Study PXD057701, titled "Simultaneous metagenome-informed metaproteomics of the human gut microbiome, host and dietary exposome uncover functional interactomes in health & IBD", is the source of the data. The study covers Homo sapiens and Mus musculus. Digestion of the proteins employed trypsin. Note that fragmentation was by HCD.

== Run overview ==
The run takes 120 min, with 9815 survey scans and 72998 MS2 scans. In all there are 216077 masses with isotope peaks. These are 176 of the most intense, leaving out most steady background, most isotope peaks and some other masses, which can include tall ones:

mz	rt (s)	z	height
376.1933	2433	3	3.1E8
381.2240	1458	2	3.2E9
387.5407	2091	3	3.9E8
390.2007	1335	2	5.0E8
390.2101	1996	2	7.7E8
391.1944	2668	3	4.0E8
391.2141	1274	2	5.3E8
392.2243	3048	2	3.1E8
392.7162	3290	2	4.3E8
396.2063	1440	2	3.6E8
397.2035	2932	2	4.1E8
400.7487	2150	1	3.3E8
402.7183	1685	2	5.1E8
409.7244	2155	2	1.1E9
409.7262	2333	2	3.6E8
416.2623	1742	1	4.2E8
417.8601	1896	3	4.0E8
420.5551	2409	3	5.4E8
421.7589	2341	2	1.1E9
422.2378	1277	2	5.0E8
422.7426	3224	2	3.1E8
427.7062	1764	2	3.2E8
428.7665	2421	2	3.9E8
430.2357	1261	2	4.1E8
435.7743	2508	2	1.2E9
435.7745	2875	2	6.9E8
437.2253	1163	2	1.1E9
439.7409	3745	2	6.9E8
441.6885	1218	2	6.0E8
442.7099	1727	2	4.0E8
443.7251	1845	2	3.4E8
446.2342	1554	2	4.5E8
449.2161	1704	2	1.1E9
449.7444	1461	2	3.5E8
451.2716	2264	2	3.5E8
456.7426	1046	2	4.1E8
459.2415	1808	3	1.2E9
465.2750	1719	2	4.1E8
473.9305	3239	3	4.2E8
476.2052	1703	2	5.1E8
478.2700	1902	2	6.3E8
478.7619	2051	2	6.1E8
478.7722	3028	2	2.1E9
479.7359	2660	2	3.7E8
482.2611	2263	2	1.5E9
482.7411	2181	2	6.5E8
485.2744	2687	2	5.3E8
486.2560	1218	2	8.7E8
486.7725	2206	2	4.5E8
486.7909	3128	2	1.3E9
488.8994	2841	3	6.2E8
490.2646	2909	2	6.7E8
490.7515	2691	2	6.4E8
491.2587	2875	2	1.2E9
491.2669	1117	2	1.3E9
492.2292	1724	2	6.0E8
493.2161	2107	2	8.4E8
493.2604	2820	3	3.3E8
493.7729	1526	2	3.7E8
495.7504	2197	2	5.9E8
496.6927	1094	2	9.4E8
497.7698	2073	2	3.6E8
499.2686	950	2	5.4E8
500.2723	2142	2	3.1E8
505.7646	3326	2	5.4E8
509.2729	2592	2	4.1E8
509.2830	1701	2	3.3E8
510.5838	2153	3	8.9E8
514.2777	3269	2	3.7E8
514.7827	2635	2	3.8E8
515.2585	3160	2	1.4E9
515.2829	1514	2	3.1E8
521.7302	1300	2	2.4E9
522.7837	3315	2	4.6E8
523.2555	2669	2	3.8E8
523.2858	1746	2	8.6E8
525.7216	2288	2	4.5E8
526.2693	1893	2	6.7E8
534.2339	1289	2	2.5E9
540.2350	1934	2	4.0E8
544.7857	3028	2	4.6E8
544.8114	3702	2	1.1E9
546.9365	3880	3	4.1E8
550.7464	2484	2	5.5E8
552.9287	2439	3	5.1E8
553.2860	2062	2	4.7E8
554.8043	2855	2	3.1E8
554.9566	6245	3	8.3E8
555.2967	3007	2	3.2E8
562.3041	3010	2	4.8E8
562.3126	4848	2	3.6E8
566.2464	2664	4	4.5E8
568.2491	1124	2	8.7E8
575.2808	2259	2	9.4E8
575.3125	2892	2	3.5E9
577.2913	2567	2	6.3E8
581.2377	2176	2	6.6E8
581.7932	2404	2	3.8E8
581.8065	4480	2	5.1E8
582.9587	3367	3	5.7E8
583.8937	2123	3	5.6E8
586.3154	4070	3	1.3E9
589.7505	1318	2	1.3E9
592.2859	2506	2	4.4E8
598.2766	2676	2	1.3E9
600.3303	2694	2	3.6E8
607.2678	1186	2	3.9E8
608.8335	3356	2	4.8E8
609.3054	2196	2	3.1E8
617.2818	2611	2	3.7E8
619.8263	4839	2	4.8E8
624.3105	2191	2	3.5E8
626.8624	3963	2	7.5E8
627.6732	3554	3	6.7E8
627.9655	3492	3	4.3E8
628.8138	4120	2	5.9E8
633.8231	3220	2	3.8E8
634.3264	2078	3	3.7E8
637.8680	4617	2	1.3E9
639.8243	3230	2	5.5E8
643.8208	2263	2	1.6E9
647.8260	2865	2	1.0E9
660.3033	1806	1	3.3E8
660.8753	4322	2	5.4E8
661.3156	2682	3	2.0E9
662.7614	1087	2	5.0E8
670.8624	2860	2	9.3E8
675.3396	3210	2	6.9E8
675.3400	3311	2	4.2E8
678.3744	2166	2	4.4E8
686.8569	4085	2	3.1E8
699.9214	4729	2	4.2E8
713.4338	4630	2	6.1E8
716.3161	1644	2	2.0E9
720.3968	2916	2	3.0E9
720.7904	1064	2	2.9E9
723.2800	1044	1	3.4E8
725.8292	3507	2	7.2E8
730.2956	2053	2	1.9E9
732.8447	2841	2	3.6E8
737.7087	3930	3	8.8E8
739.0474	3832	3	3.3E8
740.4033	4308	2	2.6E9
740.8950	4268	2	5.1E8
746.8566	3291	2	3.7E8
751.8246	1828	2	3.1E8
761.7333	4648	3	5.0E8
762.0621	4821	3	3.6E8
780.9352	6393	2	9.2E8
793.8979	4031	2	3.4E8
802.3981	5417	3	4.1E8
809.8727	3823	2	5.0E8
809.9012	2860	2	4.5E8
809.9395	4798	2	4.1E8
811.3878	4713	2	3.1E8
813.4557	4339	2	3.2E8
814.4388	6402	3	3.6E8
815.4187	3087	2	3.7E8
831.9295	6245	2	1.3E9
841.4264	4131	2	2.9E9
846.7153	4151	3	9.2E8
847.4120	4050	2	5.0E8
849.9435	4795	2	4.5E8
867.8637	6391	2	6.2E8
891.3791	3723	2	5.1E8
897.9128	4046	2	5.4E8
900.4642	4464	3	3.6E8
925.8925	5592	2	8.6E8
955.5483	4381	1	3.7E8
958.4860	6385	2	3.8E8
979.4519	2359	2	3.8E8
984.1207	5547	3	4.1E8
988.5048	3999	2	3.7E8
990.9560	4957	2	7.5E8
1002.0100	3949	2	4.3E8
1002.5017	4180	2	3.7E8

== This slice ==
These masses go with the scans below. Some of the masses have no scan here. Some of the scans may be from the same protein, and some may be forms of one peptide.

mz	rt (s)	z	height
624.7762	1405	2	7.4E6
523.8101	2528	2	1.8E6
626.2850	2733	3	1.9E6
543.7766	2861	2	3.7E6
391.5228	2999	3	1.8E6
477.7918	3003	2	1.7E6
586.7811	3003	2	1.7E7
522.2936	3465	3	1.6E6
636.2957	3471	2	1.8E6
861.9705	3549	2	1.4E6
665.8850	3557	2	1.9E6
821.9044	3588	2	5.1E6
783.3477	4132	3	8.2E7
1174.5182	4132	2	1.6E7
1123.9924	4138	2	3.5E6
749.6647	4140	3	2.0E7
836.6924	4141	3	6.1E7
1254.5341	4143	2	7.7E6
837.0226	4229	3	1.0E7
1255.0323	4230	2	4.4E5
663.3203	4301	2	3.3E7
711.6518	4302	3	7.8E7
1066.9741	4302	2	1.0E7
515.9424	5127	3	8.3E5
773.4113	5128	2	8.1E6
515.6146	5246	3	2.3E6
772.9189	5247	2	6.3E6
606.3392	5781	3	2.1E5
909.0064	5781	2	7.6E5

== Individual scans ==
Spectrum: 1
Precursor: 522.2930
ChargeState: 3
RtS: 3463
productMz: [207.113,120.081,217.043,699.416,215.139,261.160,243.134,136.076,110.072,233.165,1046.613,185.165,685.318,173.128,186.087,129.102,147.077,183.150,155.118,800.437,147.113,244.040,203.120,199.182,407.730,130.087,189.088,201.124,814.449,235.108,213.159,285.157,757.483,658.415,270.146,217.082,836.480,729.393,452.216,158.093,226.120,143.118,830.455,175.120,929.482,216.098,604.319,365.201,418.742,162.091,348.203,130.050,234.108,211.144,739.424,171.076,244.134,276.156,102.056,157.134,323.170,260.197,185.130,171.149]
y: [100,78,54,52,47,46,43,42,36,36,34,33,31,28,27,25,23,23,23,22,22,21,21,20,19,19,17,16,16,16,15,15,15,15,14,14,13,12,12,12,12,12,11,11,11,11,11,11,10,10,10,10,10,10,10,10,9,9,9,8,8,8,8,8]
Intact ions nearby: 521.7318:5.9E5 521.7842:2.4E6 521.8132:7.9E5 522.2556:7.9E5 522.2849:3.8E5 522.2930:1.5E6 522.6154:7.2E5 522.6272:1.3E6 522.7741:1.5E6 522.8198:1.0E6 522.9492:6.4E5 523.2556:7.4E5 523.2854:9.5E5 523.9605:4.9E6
First choice: SFNAVPLHPNTVLR
Probability correct: 0.70
Interpreted peaks:
110.072 H immonium
120.081 F immonium
158.093 y1-NH3
175.120 y1
207.113 a2
235.108 b2
285.157 int(NAV)
348.203 int(PLH)
418.742 y7²⁺
699.416 y6
729.393 b7
739.424 y13²⁺
836.480 y7
1046.613 y9

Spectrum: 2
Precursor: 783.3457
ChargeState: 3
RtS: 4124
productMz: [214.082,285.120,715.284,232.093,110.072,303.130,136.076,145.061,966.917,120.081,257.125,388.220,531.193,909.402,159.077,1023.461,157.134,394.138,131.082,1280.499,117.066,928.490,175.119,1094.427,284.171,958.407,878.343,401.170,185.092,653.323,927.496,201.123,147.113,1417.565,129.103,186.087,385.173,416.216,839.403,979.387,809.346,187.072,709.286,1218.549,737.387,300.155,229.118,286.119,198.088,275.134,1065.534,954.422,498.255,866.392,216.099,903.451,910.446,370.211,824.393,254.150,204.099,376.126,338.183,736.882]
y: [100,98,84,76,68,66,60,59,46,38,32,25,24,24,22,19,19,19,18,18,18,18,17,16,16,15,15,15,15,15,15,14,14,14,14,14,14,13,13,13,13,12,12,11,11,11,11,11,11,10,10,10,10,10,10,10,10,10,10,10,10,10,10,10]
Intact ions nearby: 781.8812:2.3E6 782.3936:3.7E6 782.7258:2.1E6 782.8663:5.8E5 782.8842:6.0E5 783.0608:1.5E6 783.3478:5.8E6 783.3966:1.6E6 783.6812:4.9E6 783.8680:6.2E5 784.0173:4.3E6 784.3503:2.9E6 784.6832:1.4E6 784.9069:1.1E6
First choice: SGSAIDSISLHWDTYPSHC[Carbamidomethyl]NT
Probability correct: 0.99
Interpreted peaks:
110.072 H immonium
117.066 a2
131.082 int(SA-CO)
136.076 Y immonium
145.061 b2
159.077 int(SA)
185.092 int(PS)
201.123 int(SI)
204.099 a3
214.082 b3-H2O
216.099 y2-H2O
229.118 int(ID)
232.093 b3
275.134 a4
285.120 b4-H2O
300.155 int(AID)
303.130 b4
338.183 int(SLH)
376.126 y3-H2O
388.220 a5
394.138 y3
416.216 b5
531.193 y4
709.286 y11²⁺
715.284 y6
809.346 y13²⁺
878.343 y7
909.402 y15²⁺
958.407 y16-NH3²⁺
966.917 y16²⁺
979.387 y8
1023.461 y17²⁺
1094.427 y9
1280.499 y10
1417.565 y11

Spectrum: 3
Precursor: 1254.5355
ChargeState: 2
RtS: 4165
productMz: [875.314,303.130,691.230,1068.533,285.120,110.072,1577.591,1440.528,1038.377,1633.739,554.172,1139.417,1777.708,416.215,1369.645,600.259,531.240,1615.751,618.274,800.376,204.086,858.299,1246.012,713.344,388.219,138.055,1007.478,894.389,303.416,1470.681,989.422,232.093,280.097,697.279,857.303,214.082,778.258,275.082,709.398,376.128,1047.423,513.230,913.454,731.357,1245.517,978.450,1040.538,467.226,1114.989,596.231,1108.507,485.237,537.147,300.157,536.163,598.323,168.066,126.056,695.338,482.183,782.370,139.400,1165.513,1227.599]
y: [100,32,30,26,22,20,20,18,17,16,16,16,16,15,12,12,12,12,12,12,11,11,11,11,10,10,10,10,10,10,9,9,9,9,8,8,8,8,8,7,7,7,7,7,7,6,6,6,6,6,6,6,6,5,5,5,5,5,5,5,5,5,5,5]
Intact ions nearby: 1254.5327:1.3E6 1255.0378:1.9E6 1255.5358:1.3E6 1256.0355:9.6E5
Relative to scan 2, this peptide measures about 160.04 Da heavier. Recurring here: that scan's b3, b4 and b5. Shifted by that mass: that scan's y3 to 554.172 (y4 here), y4 to 691.230 (y5 here), y6 to 875.314 (y7 here), y7 to 1038.377 (y8 here), y8 to 1139.417 (y9 here).
First choice: SGSAIDSISLHWDTYPSHC[Carbamidomethyl]NTC[Carbamidomethyl]
Probability correct: 0.99
Interpreted peaks:
110.072 H immonium
214.082 b3-H2O
232.093 b3
275.082 int(C[Carbamidomethyl]N)
280.097 y2
285.120 b4-H2O
300.157 int(AID)
303.130 b4
376.128 y3-H2O
388.219 a5
416.215 b5
482.183 int(PSHC[Carbamidomethyl])
513.230 b6-H2O
531.240 b6
536.163 y4-H2O
537.147 y4-NH3
554.172 y4
600.259 b7-H2O
618.274 b7
691.230 y5
713.344 b8-H2O
731.357 b8
778.258 y6
800.376 b9-H2O
857.303 y7-H2O
875.314 y7
989.422 y16²⁺
1038.377 y8
1040.538 a11
1068.533 b11
1114.989 b20²⁺
1139.417 y9
1165.513 b21²⁺
1245.517 precursor-H2O²⁺
1246.012 precursor-NH3²⁺
1369.645 b13
1440.528 y11
1470.681 b14
1577.591 y12
1615.751 b15-H2O
1633.739 b15
1777.708 y14

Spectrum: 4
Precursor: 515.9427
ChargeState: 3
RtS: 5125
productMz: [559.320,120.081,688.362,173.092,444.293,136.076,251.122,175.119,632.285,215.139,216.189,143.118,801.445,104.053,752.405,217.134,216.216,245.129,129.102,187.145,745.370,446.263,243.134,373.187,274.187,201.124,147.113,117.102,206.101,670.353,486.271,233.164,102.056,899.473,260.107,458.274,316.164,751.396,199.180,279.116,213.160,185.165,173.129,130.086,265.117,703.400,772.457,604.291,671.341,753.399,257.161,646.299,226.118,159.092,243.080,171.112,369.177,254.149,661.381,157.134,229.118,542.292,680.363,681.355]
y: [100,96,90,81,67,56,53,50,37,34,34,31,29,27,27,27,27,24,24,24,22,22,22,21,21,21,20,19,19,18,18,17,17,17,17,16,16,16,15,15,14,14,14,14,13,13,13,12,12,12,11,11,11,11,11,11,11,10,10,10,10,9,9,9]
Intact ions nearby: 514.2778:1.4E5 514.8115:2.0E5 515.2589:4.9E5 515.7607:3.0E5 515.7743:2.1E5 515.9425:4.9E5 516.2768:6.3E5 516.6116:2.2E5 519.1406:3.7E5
First choice: VC[Carbamidomethyl]PFAGILEN[Deamidated]GIVR
Probability correct: 0.99
Interpreted peaks:
102.056 E immonium
120.081 F immonium
175.119 y1
257.161 y2-NH3
260.107 b2
274.187 y2
316.164 int(PFA)
373.187 int(PFAG)
444.293 y4
486.271 int(PFAGI)
542.292 y5-NH3
559.320 y5
604.291 a6
632.285 b6
670.353 y6-H2O
671.341 y6-NH3
688.362 y6
745.370 b7
801.445 y7

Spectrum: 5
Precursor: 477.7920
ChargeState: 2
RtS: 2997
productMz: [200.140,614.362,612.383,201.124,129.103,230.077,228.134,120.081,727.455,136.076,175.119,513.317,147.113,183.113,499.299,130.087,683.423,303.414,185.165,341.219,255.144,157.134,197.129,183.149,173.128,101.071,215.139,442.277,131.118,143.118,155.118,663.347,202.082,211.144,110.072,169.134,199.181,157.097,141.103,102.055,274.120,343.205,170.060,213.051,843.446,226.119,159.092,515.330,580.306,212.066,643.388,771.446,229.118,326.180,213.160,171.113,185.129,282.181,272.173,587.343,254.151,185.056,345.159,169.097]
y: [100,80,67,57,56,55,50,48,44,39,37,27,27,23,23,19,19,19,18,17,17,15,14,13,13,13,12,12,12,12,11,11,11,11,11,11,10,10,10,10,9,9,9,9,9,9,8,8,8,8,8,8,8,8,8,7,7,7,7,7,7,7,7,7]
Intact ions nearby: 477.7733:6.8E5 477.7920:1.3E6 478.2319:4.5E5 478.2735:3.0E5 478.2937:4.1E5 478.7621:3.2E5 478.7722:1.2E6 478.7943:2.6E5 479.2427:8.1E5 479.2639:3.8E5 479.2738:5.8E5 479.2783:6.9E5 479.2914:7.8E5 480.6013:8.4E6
First choice: NLITAVAPR
Probability correct: 0.99
Interpreted peaks:
175.119 y1
200.140 a2
228.134 b2
255.144 y2-NH3
272.173 y2
326.180 y3-NH3
341.219 b3
343.205 y3
442.277 y4
513.317 y5
614.362 y6
727.455 y7
Probable second peptide in the scan: LC[Carbamidomethyl]AIPNLR/2 at m/z 478.77, with b2 274.120, b3 345.159, y4 499.299, y5 612.383, y6 683.423, y7 843.446

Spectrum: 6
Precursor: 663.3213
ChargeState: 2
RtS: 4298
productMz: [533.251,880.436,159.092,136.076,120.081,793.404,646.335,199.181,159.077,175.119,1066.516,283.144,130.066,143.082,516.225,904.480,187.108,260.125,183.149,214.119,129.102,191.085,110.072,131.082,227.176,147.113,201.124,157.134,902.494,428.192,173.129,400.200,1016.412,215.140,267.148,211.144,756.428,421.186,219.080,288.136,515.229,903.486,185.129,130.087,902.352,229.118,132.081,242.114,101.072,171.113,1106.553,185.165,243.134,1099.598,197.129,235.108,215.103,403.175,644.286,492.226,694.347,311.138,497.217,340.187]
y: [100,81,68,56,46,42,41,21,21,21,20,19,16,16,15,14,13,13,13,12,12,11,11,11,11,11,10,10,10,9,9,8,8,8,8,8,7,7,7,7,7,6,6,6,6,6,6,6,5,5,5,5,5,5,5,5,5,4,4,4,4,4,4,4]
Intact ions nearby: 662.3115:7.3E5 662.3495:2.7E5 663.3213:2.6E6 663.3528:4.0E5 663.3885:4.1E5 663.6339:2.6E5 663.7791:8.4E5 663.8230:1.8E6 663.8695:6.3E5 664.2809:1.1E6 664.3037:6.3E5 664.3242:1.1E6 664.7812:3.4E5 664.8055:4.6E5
First choice: TGTWSFLPTC[Carbamidomethyl]R
Probability correct: 0.99
Interpreted peaks:
120.081 F immonium
131.082 a2
159.077 b2
159.092 W immonium
175.119 y1
183.149 int(LP-CO)
211.144 int(LP)
235.108 int(SF)
242.114 b3-H2O
260.125 b3
288.136 int(TW)
403.175 int(WSF-H2O)
421.186 int(WSF)
428.192 b4-H2O
515.229 b5-H2O
516.225 y4-NH3
533.251 y4
646.335 y5
793.404 y6
880.436 y7
1066.516 y8

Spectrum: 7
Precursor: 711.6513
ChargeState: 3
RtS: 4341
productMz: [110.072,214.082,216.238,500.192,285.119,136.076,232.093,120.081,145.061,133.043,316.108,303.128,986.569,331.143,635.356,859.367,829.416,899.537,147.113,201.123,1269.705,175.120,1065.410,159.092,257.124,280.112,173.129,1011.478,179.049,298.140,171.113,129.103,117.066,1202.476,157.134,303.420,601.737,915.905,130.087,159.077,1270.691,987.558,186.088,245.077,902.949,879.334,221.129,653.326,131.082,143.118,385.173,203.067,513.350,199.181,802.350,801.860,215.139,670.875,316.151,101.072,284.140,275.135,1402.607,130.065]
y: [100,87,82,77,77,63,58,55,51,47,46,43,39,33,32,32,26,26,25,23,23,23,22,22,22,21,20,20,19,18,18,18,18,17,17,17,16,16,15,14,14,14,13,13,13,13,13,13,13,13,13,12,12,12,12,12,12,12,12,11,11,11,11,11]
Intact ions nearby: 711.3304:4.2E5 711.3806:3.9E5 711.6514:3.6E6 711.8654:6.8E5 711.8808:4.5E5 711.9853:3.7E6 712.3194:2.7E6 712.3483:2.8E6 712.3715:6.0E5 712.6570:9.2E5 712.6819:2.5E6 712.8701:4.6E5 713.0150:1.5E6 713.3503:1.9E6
Compared with scan 2, the neutral mass is about 215.08 Da lighter. Shared peaks include scan 2's b2, b3 and b4. Moved by the same mass: scan 2's y3 to 179.049 (y1 here), y4 to 316.108 (y2 here), y6 to 500.192 (y4 here), y9 to 879.334 (y7 here), y10 to 1065.410 (y8 here).
First choice: SGSAIDSISLHWDTYPSHC[Carbamidomethyl]
Probability correct: 0.99
Interpreted peaks:
110.072 H immonium
117.066 a2
131.082 int(SA-CO)
133.043 C(cam) immonium
136.076 Y immonium
145.061 b2
159.077 int(SA)
159.092 W immonium
173.129 int(SI-CO)
179.049 y1
201.123 int(SI)
203.067 int(DS)
214.082 b3-H2O
232.093 b3
275.135 a4
285.119 b4-H2O
298.140 int(IDS-H2O)
303.128 b4
316.108 y2
316.151 int(IDS)
500.192 y4
601.737 y9²⁺
801.860 y13²⁺
859.367 y14²⁺
879.334 y7
915.905 y15²⁺
1065.410 y8
1202.476 y9
1402.607 y11

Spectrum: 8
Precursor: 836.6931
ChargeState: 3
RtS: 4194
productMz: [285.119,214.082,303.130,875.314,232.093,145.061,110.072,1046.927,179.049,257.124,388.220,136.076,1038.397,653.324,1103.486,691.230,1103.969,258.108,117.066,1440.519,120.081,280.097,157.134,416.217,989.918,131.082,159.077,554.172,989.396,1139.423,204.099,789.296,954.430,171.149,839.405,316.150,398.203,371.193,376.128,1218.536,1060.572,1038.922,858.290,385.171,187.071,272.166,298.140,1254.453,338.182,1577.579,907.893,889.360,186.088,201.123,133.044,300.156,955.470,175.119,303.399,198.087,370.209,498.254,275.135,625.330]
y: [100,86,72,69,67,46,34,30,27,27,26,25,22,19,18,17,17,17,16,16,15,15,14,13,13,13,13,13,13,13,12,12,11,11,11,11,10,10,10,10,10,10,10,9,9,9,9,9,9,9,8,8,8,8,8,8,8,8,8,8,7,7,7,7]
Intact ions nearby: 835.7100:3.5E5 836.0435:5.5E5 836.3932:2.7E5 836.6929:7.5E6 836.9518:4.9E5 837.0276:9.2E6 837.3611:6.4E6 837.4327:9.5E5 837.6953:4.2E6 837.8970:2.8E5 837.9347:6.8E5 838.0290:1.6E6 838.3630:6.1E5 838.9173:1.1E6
The same neutral mass as scan 3, in a different charge state and at about the same time. Shared peaks include that scan's b5, y2, y4, y5, y7, y9, y11 and y12.
First choice: SGSAIDSISLHWDTYPSHC[Carbamidomethyl]NTC[Carbamidomethyl]
Probability correct: 0.99
Interpreted peaks:
110.072 H immonium
117.066 a2
131.082 int(SA-CO)
133.044 C(cam) immonium
136.076 Y immonium
145.061 b2
159.077 int(SA)
179.049 y1
201.123 int(SI)
204.099 a3
214.082 b3-H2O
232.093 b3
275.135 a4
280.097 y2
285.119 b4-H2O
298.140 int(IDS-H2O)
300.156 int(AID)
303.130 b4
316.150 int(IDS)
338.182 int(SLH)
376.128 y3-H2O
388.220 a5
398.203 b5-H2O
416.217 b5
554.172 y4
691.230 y5
789.296 y12²⁺
858.290 y7-NH3
875.314 y7
889.360 y14²⁺
1046.927 y17²⁺
1103.486 y18²⁺
1139.423 y9
1254.453 y10
1440.519 y11
1577.579 y12

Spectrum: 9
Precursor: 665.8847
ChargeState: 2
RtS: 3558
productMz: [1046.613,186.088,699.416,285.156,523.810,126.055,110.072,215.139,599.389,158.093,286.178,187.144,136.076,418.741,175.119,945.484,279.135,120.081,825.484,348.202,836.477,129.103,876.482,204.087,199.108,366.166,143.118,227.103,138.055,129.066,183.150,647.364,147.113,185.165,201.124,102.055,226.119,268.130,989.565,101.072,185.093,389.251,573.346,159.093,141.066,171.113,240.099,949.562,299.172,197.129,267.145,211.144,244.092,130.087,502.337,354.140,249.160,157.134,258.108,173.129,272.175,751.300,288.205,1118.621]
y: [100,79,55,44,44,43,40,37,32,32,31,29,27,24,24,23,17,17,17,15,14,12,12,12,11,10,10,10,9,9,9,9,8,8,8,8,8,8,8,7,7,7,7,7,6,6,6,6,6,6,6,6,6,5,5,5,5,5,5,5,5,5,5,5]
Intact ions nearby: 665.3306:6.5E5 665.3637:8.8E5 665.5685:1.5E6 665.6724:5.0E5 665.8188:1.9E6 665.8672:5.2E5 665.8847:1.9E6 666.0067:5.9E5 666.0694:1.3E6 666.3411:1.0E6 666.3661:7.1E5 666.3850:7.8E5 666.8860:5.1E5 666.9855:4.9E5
First choice: NAVPLHPNTVLR
Probability correct: 0.99
Interpreted peaks:
110.072 H immonium
143.118 int(AV-CO)
158.093 a2
171.113 int(AV)
173.129 int(TV-CO)
175.119 y1
183.150 int(PL-CO)
186.088 b2
197.129 int(VP)
201.124 int(TV)
211.144 int(PL)
267.145 b3-H2O
268.130 b3-NH3
285.156 b3
288.205 y2
348.202 int(PLH)
418.741 y7²⁺
523.810 y9²⁺
573.346 y10²⁺
699.416 y6
836.477 y7
949.562 y8
1046.613 y9

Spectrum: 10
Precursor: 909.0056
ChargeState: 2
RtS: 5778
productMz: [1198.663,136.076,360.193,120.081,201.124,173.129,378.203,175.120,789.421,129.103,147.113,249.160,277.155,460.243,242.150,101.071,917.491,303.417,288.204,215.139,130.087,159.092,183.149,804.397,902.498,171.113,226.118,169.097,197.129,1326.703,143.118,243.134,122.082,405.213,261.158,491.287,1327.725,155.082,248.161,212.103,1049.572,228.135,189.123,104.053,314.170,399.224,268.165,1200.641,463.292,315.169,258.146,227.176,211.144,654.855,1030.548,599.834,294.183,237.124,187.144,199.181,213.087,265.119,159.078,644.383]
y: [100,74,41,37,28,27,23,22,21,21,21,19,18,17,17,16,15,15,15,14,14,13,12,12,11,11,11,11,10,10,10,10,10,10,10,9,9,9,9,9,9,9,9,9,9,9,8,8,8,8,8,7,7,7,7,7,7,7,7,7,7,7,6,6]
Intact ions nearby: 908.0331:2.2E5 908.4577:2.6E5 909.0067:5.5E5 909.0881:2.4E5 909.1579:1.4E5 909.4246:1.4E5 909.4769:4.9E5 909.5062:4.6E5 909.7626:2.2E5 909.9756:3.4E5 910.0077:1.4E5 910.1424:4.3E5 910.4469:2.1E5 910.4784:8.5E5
First choice: LTYLQPALLC[Carbamidomethyl]GLGELR
Probability correct: 0.99
Interpreted peaks:
101.071 Q immonium
136.076 Y immonium
175.120 y1
187.144 a2
197.129 b2-H2O
215.139 b2
228.135 int(GLG)
288.204 y2
360.193 b3-H2O
378.203 b3
405.213 int(YLQ)
463.292 a4
491.287 b4
599.834 y11²⁺
654.855 y12-H2O²⁺
804.397 y7
917.491 y8
1198.663 y11

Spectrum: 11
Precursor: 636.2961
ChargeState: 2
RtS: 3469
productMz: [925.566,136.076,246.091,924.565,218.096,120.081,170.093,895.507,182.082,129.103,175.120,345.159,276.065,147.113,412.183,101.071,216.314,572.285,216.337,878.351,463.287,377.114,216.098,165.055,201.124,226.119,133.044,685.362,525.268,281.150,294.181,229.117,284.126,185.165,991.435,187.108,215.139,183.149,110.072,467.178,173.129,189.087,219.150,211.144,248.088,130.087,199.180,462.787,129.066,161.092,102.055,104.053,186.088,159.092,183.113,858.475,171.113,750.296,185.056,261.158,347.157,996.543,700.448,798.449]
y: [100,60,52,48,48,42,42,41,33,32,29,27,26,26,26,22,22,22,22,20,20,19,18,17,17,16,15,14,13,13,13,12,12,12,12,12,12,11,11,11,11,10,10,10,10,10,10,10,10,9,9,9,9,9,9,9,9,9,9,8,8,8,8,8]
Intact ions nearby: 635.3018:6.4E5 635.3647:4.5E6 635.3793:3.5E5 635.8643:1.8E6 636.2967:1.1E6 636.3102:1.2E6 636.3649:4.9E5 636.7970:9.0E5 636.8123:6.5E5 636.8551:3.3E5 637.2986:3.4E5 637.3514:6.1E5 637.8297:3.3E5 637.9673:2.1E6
First choice: TSYDPGEQIVY
Probability correct: 0.90
Interpreted peaks:
101.071 Q immonium
102.055 E immonium
136.076 Y immonium
161.092 a2
182.082 y1
189.087 b2
281.150 y2
467.178 b4
750.296 b7
878.351 b8
991.435 b9

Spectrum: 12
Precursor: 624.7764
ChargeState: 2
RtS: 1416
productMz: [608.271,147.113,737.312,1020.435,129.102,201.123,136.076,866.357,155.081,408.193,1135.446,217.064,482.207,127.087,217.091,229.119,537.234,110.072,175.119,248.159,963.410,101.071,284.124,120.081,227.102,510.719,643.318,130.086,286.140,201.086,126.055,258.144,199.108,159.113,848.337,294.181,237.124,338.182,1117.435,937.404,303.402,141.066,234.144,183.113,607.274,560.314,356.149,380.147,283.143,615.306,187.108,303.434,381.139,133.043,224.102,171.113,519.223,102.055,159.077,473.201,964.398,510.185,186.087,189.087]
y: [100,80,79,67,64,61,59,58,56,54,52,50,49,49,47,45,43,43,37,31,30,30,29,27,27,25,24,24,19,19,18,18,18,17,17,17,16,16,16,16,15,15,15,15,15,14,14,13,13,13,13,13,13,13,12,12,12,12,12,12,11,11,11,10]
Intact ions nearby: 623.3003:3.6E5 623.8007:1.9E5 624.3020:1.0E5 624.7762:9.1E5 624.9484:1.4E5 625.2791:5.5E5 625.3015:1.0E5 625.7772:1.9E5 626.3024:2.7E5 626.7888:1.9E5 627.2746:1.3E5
First choice: LDGPEEAEC[Carbamidomethyl]TK
Probability correct: 0.99
Interpreted peaks:
102.055 E immonium
127.087 int(GP-CO)
129.102 y1-H2O
130.086 y1-NH3
133.043 C(cam) immonium
147.113 y1
155.081 int(GP)
199.108 int(PE-CO)
201.086 int(EA)
201.123 a2
227.102 int(PE)
229.119 b2
248.159 y2
258.144 a3
284.124 int(GPE)
286.140 b3
408.193 y3
473.201 y8-H2O²⁺
482.207 y8²⁺
510.719 y9²⁺
519.223 y4-H2O
537.234 y4
608.271 y5
737.312 y6
848.337 y7-H2O
866.357 y7
963.410 y8
1020.435 y9
1117.435 y10-H2O
1135.446 y10

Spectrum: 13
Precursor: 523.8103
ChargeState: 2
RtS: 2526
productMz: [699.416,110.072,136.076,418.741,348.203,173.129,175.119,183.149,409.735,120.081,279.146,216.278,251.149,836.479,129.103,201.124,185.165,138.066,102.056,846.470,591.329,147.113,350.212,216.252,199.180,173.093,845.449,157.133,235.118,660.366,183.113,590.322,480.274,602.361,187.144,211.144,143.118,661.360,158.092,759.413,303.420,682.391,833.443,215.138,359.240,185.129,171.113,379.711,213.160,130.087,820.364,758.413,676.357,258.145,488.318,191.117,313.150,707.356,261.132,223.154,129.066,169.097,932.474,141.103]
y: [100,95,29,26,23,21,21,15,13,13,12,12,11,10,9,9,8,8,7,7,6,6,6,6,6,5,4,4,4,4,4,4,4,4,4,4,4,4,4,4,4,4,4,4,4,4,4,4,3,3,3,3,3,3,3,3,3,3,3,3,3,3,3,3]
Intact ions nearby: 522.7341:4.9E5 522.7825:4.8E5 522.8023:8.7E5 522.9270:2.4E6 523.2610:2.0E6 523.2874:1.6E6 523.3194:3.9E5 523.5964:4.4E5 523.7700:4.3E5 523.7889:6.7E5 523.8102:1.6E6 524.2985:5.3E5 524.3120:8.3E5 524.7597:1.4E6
Relative to scan 9, the neutral mass is about 284.15 Da lighter. Shared peaks include that scan's y1, y6, y7 and y7²⁺.
First choice: PLHPNTVLR
Probability correct: 0.99
Interpreted peaks:
110.072 H immonium
158.092 y1-NH3
173.129 int(TV-CO)
175.119 y1
183.113 int(TV-H2O)
183.149 a2
185.165 int(VL-CO)
201.124 int(TV)
211.144 b2
213.160 int(VL)
223.154 int(LH-CO)
235.118 int(HP)
251.149 int(LH)
313.150 int(PNT)
348.203 b3
350.212 y6²⁺
409.735 y7-H2O²⁺
418.741 y7²⁺
488.318 y4
602.361 y5
682.391 y6-NH3
699.416 y6
759.413 b7
836.479 y7

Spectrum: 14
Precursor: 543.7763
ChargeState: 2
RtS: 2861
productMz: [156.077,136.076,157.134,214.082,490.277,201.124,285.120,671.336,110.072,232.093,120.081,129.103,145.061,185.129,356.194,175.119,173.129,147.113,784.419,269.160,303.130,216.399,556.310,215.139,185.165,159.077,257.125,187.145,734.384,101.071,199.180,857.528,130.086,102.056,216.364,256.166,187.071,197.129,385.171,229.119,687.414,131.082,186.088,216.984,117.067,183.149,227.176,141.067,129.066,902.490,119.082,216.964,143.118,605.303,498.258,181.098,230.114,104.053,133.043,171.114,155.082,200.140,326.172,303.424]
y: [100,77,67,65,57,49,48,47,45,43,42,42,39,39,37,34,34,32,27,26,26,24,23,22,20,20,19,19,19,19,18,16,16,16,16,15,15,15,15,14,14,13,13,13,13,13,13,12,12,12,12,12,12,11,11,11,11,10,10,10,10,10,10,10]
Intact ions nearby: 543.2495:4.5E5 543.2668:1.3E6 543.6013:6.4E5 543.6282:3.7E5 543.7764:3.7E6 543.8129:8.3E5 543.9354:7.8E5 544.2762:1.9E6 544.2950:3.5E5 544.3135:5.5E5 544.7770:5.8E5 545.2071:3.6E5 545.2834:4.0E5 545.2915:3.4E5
Against scan 7, this peptide measures about 1046.39 Da lighter. Recurring here: scan 7's b2, b3 and b4. Shifted by that mass: that scan's y9 to 156.077 (y1 here).
First choice: SGSAIDSISLH
Probability correct: 0.99
Interpreted peaks:
110.072 H immonium
117.067 a2
145.061 b2
156.077 y1
214.082 b3-H2O
232.093 b3
269.160 y2
285.120 b4-H2O
303.130 b4
356.194 y3
556.310 y5
671.336 y6
784.419 y7

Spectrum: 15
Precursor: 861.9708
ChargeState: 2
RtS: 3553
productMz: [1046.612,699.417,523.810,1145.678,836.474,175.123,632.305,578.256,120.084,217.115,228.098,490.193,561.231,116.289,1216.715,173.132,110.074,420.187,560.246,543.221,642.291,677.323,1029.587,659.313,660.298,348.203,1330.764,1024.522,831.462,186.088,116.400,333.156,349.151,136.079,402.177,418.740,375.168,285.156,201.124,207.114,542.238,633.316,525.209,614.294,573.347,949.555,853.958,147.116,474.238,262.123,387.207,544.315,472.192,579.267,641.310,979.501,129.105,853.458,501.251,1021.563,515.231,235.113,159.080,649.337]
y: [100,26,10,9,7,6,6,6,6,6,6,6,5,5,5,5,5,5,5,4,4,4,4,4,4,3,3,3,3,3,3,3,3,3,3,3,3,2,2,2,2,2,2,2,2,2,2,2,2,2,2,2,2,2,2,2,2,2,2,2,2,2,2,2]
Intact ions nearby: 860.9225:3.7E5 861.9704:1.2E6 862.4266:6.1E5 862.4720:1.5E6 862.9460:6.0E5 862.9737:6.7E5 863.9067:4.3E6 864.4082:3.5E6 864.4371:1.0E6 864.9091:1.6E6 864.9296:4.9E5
Against scan 9, the neutral mass is about 392.17 Da heavier. Recurring here: that scan's y6, y7, y8, y9, y9²⁺ and y10²⁺. Shifted by that mass: that scan's b2 to 578.256 (b6 here), b3 to 677.323 (b7 here).
First choice: GTSFNAVPLHPNTVLR
Probability correct: 0.99
Interpreted peaks:
110.074 H immonium
120.084 F immonium
159.080 b2
186.088 int(NA)
201.124 int(TV)
228.098 b3-H2O
285.156 int(NAV)
333.156 int(FNA)
348.203 int(PLH)
349.151 int(SFN)
375.168 b4-H2O
420.187 int(SFNA)
490.193 b5-NH3
523.810 y9²⁺
560.246 b6-H2O
561.231 b6-NH3
573.347 y10²⁺
578.256 b6
659.313 b7-H2O
660.298 b7-NH3
677.323 b7
699.417 y6
836.474 y7
853.458 precursor-NH3²⁺
853.958 precursor-NH3²⁺ iso1
949.555 y8
1024.522 b10
1029.587 y9-NH3
1046.612 y9
1145.678 y10
1216.715 y11
1330.764 y12

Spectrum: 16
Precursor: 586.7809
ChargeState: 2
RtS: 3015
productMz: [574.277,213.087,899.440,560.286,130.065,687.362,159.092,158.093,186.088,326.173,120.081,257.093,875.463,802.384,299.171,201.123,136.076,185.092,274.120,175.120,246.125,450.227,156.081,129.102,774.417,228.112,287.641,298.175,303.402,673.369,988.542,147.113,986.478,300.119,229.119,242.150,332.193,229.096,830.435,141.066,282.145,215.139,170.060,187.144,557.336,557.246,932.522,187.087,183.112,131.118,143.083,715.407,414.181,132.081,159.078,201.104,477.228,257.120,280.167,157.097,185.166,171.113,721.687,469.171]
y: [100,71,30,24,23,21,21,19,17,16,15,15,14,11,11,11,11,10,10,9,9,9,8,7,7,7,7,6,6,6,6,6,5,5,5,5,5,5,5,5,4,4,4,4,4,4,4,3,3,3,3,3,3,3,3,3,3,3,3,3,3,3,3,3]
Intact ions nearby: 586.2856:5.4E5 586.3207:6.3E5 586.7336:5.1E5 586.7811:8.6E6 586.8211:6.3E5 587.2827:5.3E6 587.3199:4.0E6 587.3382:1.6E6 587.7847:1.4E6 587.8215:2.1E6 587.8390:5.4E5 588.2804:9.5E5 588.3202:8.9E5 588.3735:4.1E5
First choice: WSPDIPAC[Carbamidomethyl]AR
Probability correct: 0.99
Interpreted peaks:
158.093 y1-NH3
159.092 W immonium
175.120 y1
246.125 a2
274.120 b2
287.641 y5²⁺
300.119 int(SPD)
326.173 int(PDI)
450.227 y8²⁺
477.228 y4
557.246 y5-NH3
574.277 y5
687.362 y6
802.384 y7
899.440 y8
986.478 y9

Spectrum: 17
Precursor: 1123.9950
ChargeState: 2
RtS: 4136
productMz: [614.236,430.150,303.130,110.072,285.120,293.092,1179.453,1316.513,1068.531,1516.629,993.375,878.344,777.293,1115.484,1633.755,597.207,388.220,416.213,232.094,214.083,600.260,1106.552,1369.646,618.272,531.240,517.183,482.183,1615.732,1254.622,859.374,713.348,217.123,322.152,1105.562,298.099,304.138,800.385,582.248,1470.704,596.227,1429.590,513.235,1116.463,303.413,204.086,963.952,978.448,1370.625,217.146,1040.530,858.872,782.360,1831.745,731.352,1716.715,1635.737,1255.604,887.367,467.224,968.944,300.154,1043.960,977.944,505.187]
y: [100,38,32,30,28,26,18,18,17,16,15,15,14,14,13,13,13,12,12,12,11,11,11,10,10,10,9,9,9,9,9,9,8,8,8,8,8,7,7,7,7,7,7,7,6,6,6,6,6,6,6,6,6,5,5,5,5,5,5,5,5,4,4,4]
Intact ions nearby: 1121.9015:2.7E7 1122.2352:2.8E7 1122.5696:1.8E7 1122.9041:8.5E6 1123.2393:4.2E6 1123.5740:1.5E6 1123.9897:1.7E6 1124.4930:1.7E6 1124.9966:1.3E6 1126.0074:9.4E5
Compared with scan 2, this peptide measures about 101.04 Da lighter. The peaks in common include scan 2's b3, b4 and b5. Shifted by that mass: that scan's y3 to 293.092 (y2 here), y4 to 430.150 (y3 here), y6 to 614.236 (y5 here), y7 to 777.293 (y6 here), y8 to 878.344 (y7 here).
First choice: SGSAIDSISLHWDTYPSHC[Carbamidomethyl]N
Probability correct: 0.99
Interpreted peaks:
110.072 H immonium
214.083 b3-H2O
232.094 b3
285.120 b4-H2O
293.092 y2
298.099 int(HC[Carbamidomethyl])
300.154 int(AID)
303.130 b4
304.138 int(PSH-H2O)
322.152 int(PSH)
388.220 a5
416.213 b5
430.150 y3
482.183 int(PSHC[Carbamidomethyl])
513.235 b6-H2O
517.183 y4
531.240 b6
596.227 y5-H2O
597.207 y5-NH3
600.260 b7-H2O
614.236 y5
618.272 b7
713.348 b8-H2O
731.352 b8
777.293 y6
800.385 b9-H2O
858.872 y14²⁺
859.374 y14²⁺ iso1
878.344 y7
968.944 b18-H2O²⁺
977.944 b18²⁺
978.448 b18²⁺ iso1
993.375 y8
1040.530 a11
1068.531 b11
1115.484 precursor-NH3²⁺
1179.453 y9
1254.622 b12
1316.513 y10
1369.646 b13
1429.590 y11
1470.704 b14
1516.629 y12
1615.732 b15-H2O
1633.755 b15
1716.715 y14
1831.745 y15

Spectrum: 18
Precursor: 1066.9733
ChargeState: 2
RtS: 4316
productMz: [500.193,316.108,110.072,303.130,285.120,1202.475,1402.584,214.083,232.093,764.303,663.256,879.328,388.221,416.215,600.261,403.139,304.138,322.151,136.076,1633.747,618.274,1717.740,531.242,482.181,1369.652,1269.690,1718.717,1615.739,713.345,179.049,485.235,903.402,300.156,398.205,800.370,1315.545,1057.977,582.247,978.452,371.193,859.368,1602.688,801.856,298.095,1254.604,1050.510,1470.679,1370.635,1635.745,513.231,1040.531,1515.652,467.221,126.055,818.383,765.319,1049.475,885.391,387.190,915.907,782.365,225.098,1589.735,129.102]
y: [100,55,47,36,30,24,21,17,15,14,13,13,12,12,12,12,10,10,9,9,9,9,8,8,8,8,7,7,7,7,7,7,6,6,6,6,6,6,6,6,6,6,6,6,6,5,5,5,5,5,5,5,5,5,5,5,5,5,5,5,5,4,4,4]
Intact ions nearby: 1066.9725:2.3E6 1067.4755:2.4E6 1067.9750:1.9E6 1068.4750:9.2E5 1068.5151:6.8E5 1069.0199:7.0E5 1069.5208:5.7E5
Same neutral mass as scan 7, in a different charge state and at about the same time. Shared peaks include that scan's y2, y4, y7, y9, y11, y13²⁺, y14²⁺ and y15²⁺.
First choice: SGSAIDSISLHWDTYPSHC[Carbamidomethyl]
Probability correct: 0.99
Interpreted peaks:
110.072 H immonium
136.076 Y immonium
179.049 y1
214.083 b3-H2O
225.098 int(SH)
232.093 b3
285.120 b4-H2O
298.095 y2-H2O
300.156 int(AID)
303.130 b4
316.108 y2
322.151 int(PSH)
387.190 int(SAID)
388.221 a5
398.205 b5-H2O
403.139 y3
416.215 b5
482.181 y4-H2O
500.193 y4
513.231 b6-H2O
531.242 b6
600.261 b7-H2O
618.274 b7
663.256 y5
713.345 b8-H2O
764.303 y6
800.370 b9-H2O
801.856 y13²⁺
818.383 b9
859.368 y14²⁺
879.328 y7
915.907 y15²⁺
1050.510 b11-H2O
1057.977 precursor-H2O²⁺
1202.475 y9
1254.604 b12
1315.545 y10
1369.652 b13
1402.584 y11
1470.679 b14
1515.652 y12
1602.688 y13
1615.739 b15-H2O
1633.747 b15
1717.740 y14

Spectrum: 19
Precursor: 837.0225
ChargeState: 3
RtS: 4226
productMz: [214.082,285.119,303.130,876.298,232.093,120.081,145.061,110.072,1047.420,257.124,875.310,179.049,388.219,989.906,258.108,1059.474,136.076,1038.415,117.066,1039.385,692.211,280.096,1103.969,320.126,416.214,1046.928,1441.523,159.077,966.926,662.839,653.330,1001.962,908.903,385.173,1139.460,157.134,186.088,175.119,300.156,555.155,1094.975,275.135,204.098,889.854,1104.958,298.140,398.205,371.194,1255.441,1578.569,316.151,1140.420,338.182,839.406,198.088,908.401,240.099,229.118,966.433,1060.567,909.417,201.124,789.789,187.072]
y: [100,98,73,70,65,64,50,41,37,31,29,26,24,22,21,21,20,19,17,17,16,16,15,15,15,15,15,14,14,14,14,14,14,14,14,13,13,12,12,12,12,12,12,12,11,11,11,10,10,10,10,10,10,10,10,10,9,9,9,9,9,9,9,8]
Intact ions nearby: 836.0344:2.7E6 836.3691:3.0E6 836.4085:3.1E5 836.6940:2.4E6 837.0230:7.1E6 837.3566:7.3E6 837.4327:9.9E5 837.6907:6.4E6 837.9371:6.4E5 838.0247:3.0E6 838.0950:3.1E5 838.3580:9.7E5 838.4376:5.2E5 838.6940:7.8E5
Against scan 8, the neutral mass is about 0.99 Da heavier. Recurring here: that scan's b2, b3, b4, b5, y1 and y2. Shifted by that mass: that scan's y4 to 555.155, y5 to 692.211, y7 to 876.298, y9 to 1140.420, y10 to 1255.441.
First choice: SGSAIDSISLHWDTYPSHC[Carbamidomethyl]N[Deamidated]TC[Carbamidomethyl]
Probability correct: 0.99
Interpreted peaks:
110.072 H immonium
117.066 a2
136.076 Y immonium
145.061 b2
159.077 int(SA)
179.049 y1
201.124 int(SI)
204.098 a3
214.082 b3-H2O
229.118 int(ID)
232.093 b3
275.135 a4
280.096 y2
285.119 b4-H2O
298.140 int(IDS-H2O)
300.156 int(AID)
303.130 b4
316.151 int(IDS)
338.182 int(SLH)
388.219 a5
398.205 b5-H2O
416.214 b5
555.155 y4
692.211 y5
789.789 y12²⁺
876.298 y7
889.854 y14²⁺
909.417 b17²⁺
989.906 y16²⁺
1038.415 y17-H2O²⁺
1047.420 y17²⁺
1103.969 y18²⁺
1140.420 y9
1255.441 y10
1441.523 y11
1578.569 y12

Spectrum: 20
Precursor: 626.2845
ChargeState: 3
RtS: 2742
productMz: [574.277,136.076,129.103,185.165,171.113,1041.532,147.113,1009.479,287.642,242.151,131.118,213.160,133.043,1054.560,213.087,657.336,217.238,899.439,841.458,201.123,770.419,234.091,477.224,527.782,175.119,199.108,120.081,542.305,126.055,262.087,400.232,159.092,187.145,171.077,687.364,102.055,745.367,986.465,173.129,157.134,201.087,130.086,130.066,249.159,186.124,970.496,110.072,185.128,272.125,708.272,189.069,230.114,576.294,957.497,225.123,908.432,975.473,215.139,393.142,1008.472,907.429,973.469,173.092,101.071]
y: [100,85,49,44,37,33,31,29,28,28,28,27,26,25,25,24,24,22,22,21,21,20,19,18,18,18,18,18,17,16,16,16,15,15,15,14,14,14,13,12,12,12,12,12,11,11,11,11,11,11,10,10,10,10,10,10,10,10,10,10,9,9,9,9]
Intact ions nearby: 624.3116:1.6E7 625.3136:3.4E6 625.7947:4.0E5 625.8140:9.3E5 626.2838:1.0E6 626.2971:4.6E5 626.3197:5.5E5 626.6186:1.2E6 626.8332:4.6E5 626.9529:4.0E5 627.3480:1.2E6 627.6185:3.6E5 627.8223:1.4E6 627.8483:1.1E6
Compared with scan 16, this peptide measures about 704.28 Da heavier. Recurring here: that scan's y1, y4, y5, y5²⁺, y6, y8 and y9.
First choice: C[Carbamidomethyl]TEEGKWSPDIPAC[Carbamidomethyl]AR
Probability correct: 0.90
Interpreted peaks:
102.055 E immonium
133.043 a1
159.092 W immonium
175.119 y1
234.091 a2
262.087 b2
287.642 y5²⁺
477.224 y4
574.277 y5
687.364 y6
899.439 y8
986.465 y9

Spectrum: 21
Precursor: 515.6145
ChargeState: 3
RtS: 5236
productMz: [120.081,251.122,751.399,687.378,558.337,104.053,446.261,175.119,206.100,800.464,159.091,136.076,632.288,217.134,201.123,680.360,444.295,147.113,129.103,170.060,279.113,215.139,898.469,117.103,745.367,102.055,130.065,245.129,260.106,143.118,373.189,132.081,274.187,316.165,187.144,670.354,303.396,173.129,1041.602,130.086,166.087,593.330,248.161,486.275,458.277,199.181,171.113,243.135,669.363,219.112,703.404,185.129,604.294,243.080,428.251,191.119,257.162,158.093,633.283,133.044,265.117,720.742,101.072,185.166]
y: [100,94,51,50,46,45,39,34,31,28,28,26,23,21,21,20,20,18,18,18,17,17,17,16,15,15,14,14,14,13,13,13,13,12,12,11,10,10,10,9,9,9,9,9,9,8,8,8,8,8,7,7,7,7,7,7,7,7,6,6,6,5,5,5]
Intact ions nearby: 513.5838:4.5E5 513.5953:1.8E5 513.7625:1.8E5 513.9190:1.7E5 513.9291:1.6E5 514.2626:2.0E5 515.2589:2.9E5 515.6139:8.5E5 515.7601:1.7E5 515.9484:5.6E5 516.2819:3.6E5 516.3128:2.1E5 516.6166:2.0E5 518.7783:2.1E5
Relative to scan 4, this peptide measures about 0.98 Da lighter. The peaks in common include that scan's b2, b6, b7, y1, y2 and y4. Moved by the same mass: scan 4's y5 to 558.337, y6 to 687.378, y7 to 800.464.
First choice: VC[Carbamidomethyl]PFAGILENGIVR
Probability correct: 0.99
Interpreted peaks:
102.055 E immonium
120.081 F immonium
133.044 C(cam) immonium
158.093 y1-NH3
175.119 y1
257.162 y2-NH3
260.106 b2
274.187 y2
316.165 int(PFA)
373.189 int(PFAG)
444.295 y4
486.275 int(PFAGI)
558.337 y5
604.294 a6
632.288 b6
669.363 y6-H2O
670.354 y6-NH3
687.378 y6
745.367 b7
800.464 y7
1041.602 y10
Probable second peptide in the scan: MFASFPTTK/2 at m/z 515.26, with y1 147.113, y2 248.161, y4 446.261, y5 593.330, y6 680.360, y7 751.399, y8 898.469

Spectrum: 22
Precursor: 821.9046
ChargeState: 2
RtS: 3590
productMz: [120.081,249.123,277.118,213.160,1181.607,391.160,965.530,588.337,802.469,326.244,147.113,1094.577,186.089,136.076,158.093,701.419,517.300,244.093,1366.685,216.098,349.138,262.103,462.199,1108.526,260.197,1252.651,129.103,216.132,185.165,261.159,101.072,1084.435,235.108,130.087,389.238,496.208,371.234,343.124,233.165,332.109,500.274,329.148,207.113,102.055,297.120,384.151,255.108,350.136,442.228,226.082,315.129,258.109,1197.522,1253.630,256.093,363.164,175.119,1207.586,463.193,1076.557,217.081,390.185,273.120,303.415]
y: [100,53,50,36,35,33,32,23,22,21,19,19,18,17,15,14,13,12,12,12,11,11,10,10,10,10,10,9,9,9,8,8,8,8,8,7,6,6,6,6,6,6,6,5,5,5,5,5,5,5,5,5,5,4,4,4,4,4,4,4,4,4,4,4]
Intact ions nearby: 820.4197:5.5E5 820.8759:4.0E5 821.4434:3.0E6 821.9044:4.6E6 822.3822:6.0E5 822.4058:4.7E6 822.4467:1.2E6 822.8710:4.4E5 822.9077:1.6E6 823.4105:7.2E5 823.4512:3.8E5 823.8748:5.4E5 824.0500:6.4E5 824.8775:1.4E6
First choice: FENASEETKISIFQ
Probability correct: 0.80
Interpreted peaks:
101.072 Q immonium
102.055 E immonium
120.081 F immonium
158.093 int(NA-CO)
186.089 int(NA)
216.098 int(EN-CO)
217.081 int(SE)
226.082 int(EN-H2O)
233.165 int(IF-CO)
244.093 int(EN)
249.123 a2
255.108 int(NAS-H2O)
261.159 int(IF)
273.120 int(NAS)
277.118 b2
297.120 int(ENA-H2O)
315.129 int(ENA)
363.164 a3
391.160 b3
462.199 b4
965.530 y8
1076.557 y9-H2O
1094.577 y9
1181.607 y10
1252.651 y11
1366.685 y12

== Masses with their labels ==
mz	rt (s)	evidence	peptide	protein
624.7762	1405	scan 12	LDGPEEAEC[Carbamidomethyl]TK	Apoh
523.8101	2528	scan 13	PLHPNTVLR	Zg16
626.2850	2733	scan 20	C[Carbamidomethyl]TEEGKWSPDIPAC[Carbamidomethyl]AR	Apoh
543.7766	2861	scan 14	SGSAIDSISLH	Zg16
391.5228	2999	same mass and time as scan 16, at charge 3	WSPDIPAC[Carbamidomethyl]AR	Apoh
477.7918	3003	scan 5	NLITAVAPR	Igfals
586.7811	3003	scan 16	WSPDIPAC[Carbamidomethyl]AR	Apoh
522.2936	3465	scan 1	SFNAVPLHPNTVLR (uncertain)	Zg16, if the peptide is right
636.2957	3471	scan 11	TSYDPGEQIVY	Apoh
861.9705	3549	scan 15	GTSFNAVPLHPNTVLR	Zg16
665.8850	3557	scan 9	NAVPLHPNTVLR	Zg16
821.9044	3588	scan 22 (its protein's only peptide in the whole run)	FENASEETKISIFQ (uncertain)	FER1L6, if the peptide is right (rests on one peptide)
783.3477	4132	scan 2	SGSAIDSISLHWDTYPSHC[Carbamidomethyl]NT	Zg16
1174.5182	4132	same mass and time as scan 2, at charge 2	SGSAIDSISLHWDTYPSHC[Carbamidomethyl]NT	Zg16
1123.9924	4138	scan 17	SGSAIDSISLHWDTYPSHC[Carbamidomethyl]N	Zg16
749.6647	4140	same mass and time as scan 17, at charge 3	SGSAIDSISLHWDTYPSHC[Carbamidomethyl]N	Zg16
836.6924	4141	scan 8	SGSAIDSISLHWDTYPSHC[Carbamidomethyl]NTC[Carbamidomethyl]	Zg16
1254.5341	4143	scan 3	SGSAIDSISLHWDTYPSHC[Carbamidomethyl]NTC[Carbamidomethyl]	Zg16
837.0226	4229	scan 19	SGSAIDSISLHWDTYPSHC[Carbamidomethyl]N[Deamidated]TC[Carbamidomethyl]	Zg16
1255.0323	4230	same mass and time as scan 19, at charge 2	SGSAIDSISLHWDTYPSHC[Carbamidomethyl]N[Deamidated]TC[Carbamidomethyl]	Zg16
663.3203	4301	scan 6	TGTWSFLPTC[Carbamidomethyl]R	Apoh
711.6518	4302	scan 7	SGSAIDSISLHWDTYPSHC[Carbamidomethyl]	Zg16
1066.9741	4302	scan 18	SGSAIDSISLHWDTYPSHC[Carbamidomethyl]	Zg16
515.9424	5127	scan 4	VC[Carbamidomethyl]PFAGILEN[Deamidated]GIVR	Apoh
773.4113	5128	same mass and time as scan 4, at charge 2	VC[Carbamidomethyl]PFAGILEN[Deamidated]GIVR	Apoh
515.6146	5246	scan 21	VC[Carbamidomethyl]PFAGILENGIVR	Apoh
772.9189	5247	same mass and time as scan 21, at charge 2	VC[Carbamidomethyl]PFAGILENGIVR	Apoh
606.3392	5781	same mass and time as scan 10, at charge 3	LTYLQPALLC[Carbamidomethyl]GLGELR	Igfals
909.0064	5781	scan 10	LTYLQPALLC[Carbamidomethyl]GLGELR	Igfals

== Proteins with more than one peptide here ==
- Scans 2, 3, 7, 8, 9, 13, 14, 15, 17, 18 and 19: 8 peptides of Zymogen granule membrane protein 16 (Zg16, Q8K0C5, Mus musculus). These scans cover residues 125-140 and 146-167 of its 167 residues. Scan 1 may belong here too.
- Scans 4, 6, 11, 12, 16, 20 and 21: 6 peptides of Beta-2-glycoprotein 1 (Apoh, Q01339, Mus musculus). These scans cover residues 39-49, 83-96, 124-139 and 240-261 of its 345 residues.
- Scans 5 and 10: 2 peptides of Insulin-like growth factor-binding protein complex acid labile subunit (Igfals, P70389, Mus musculus). These scans cover residues 206-221 and 252-260 of its 603 residues.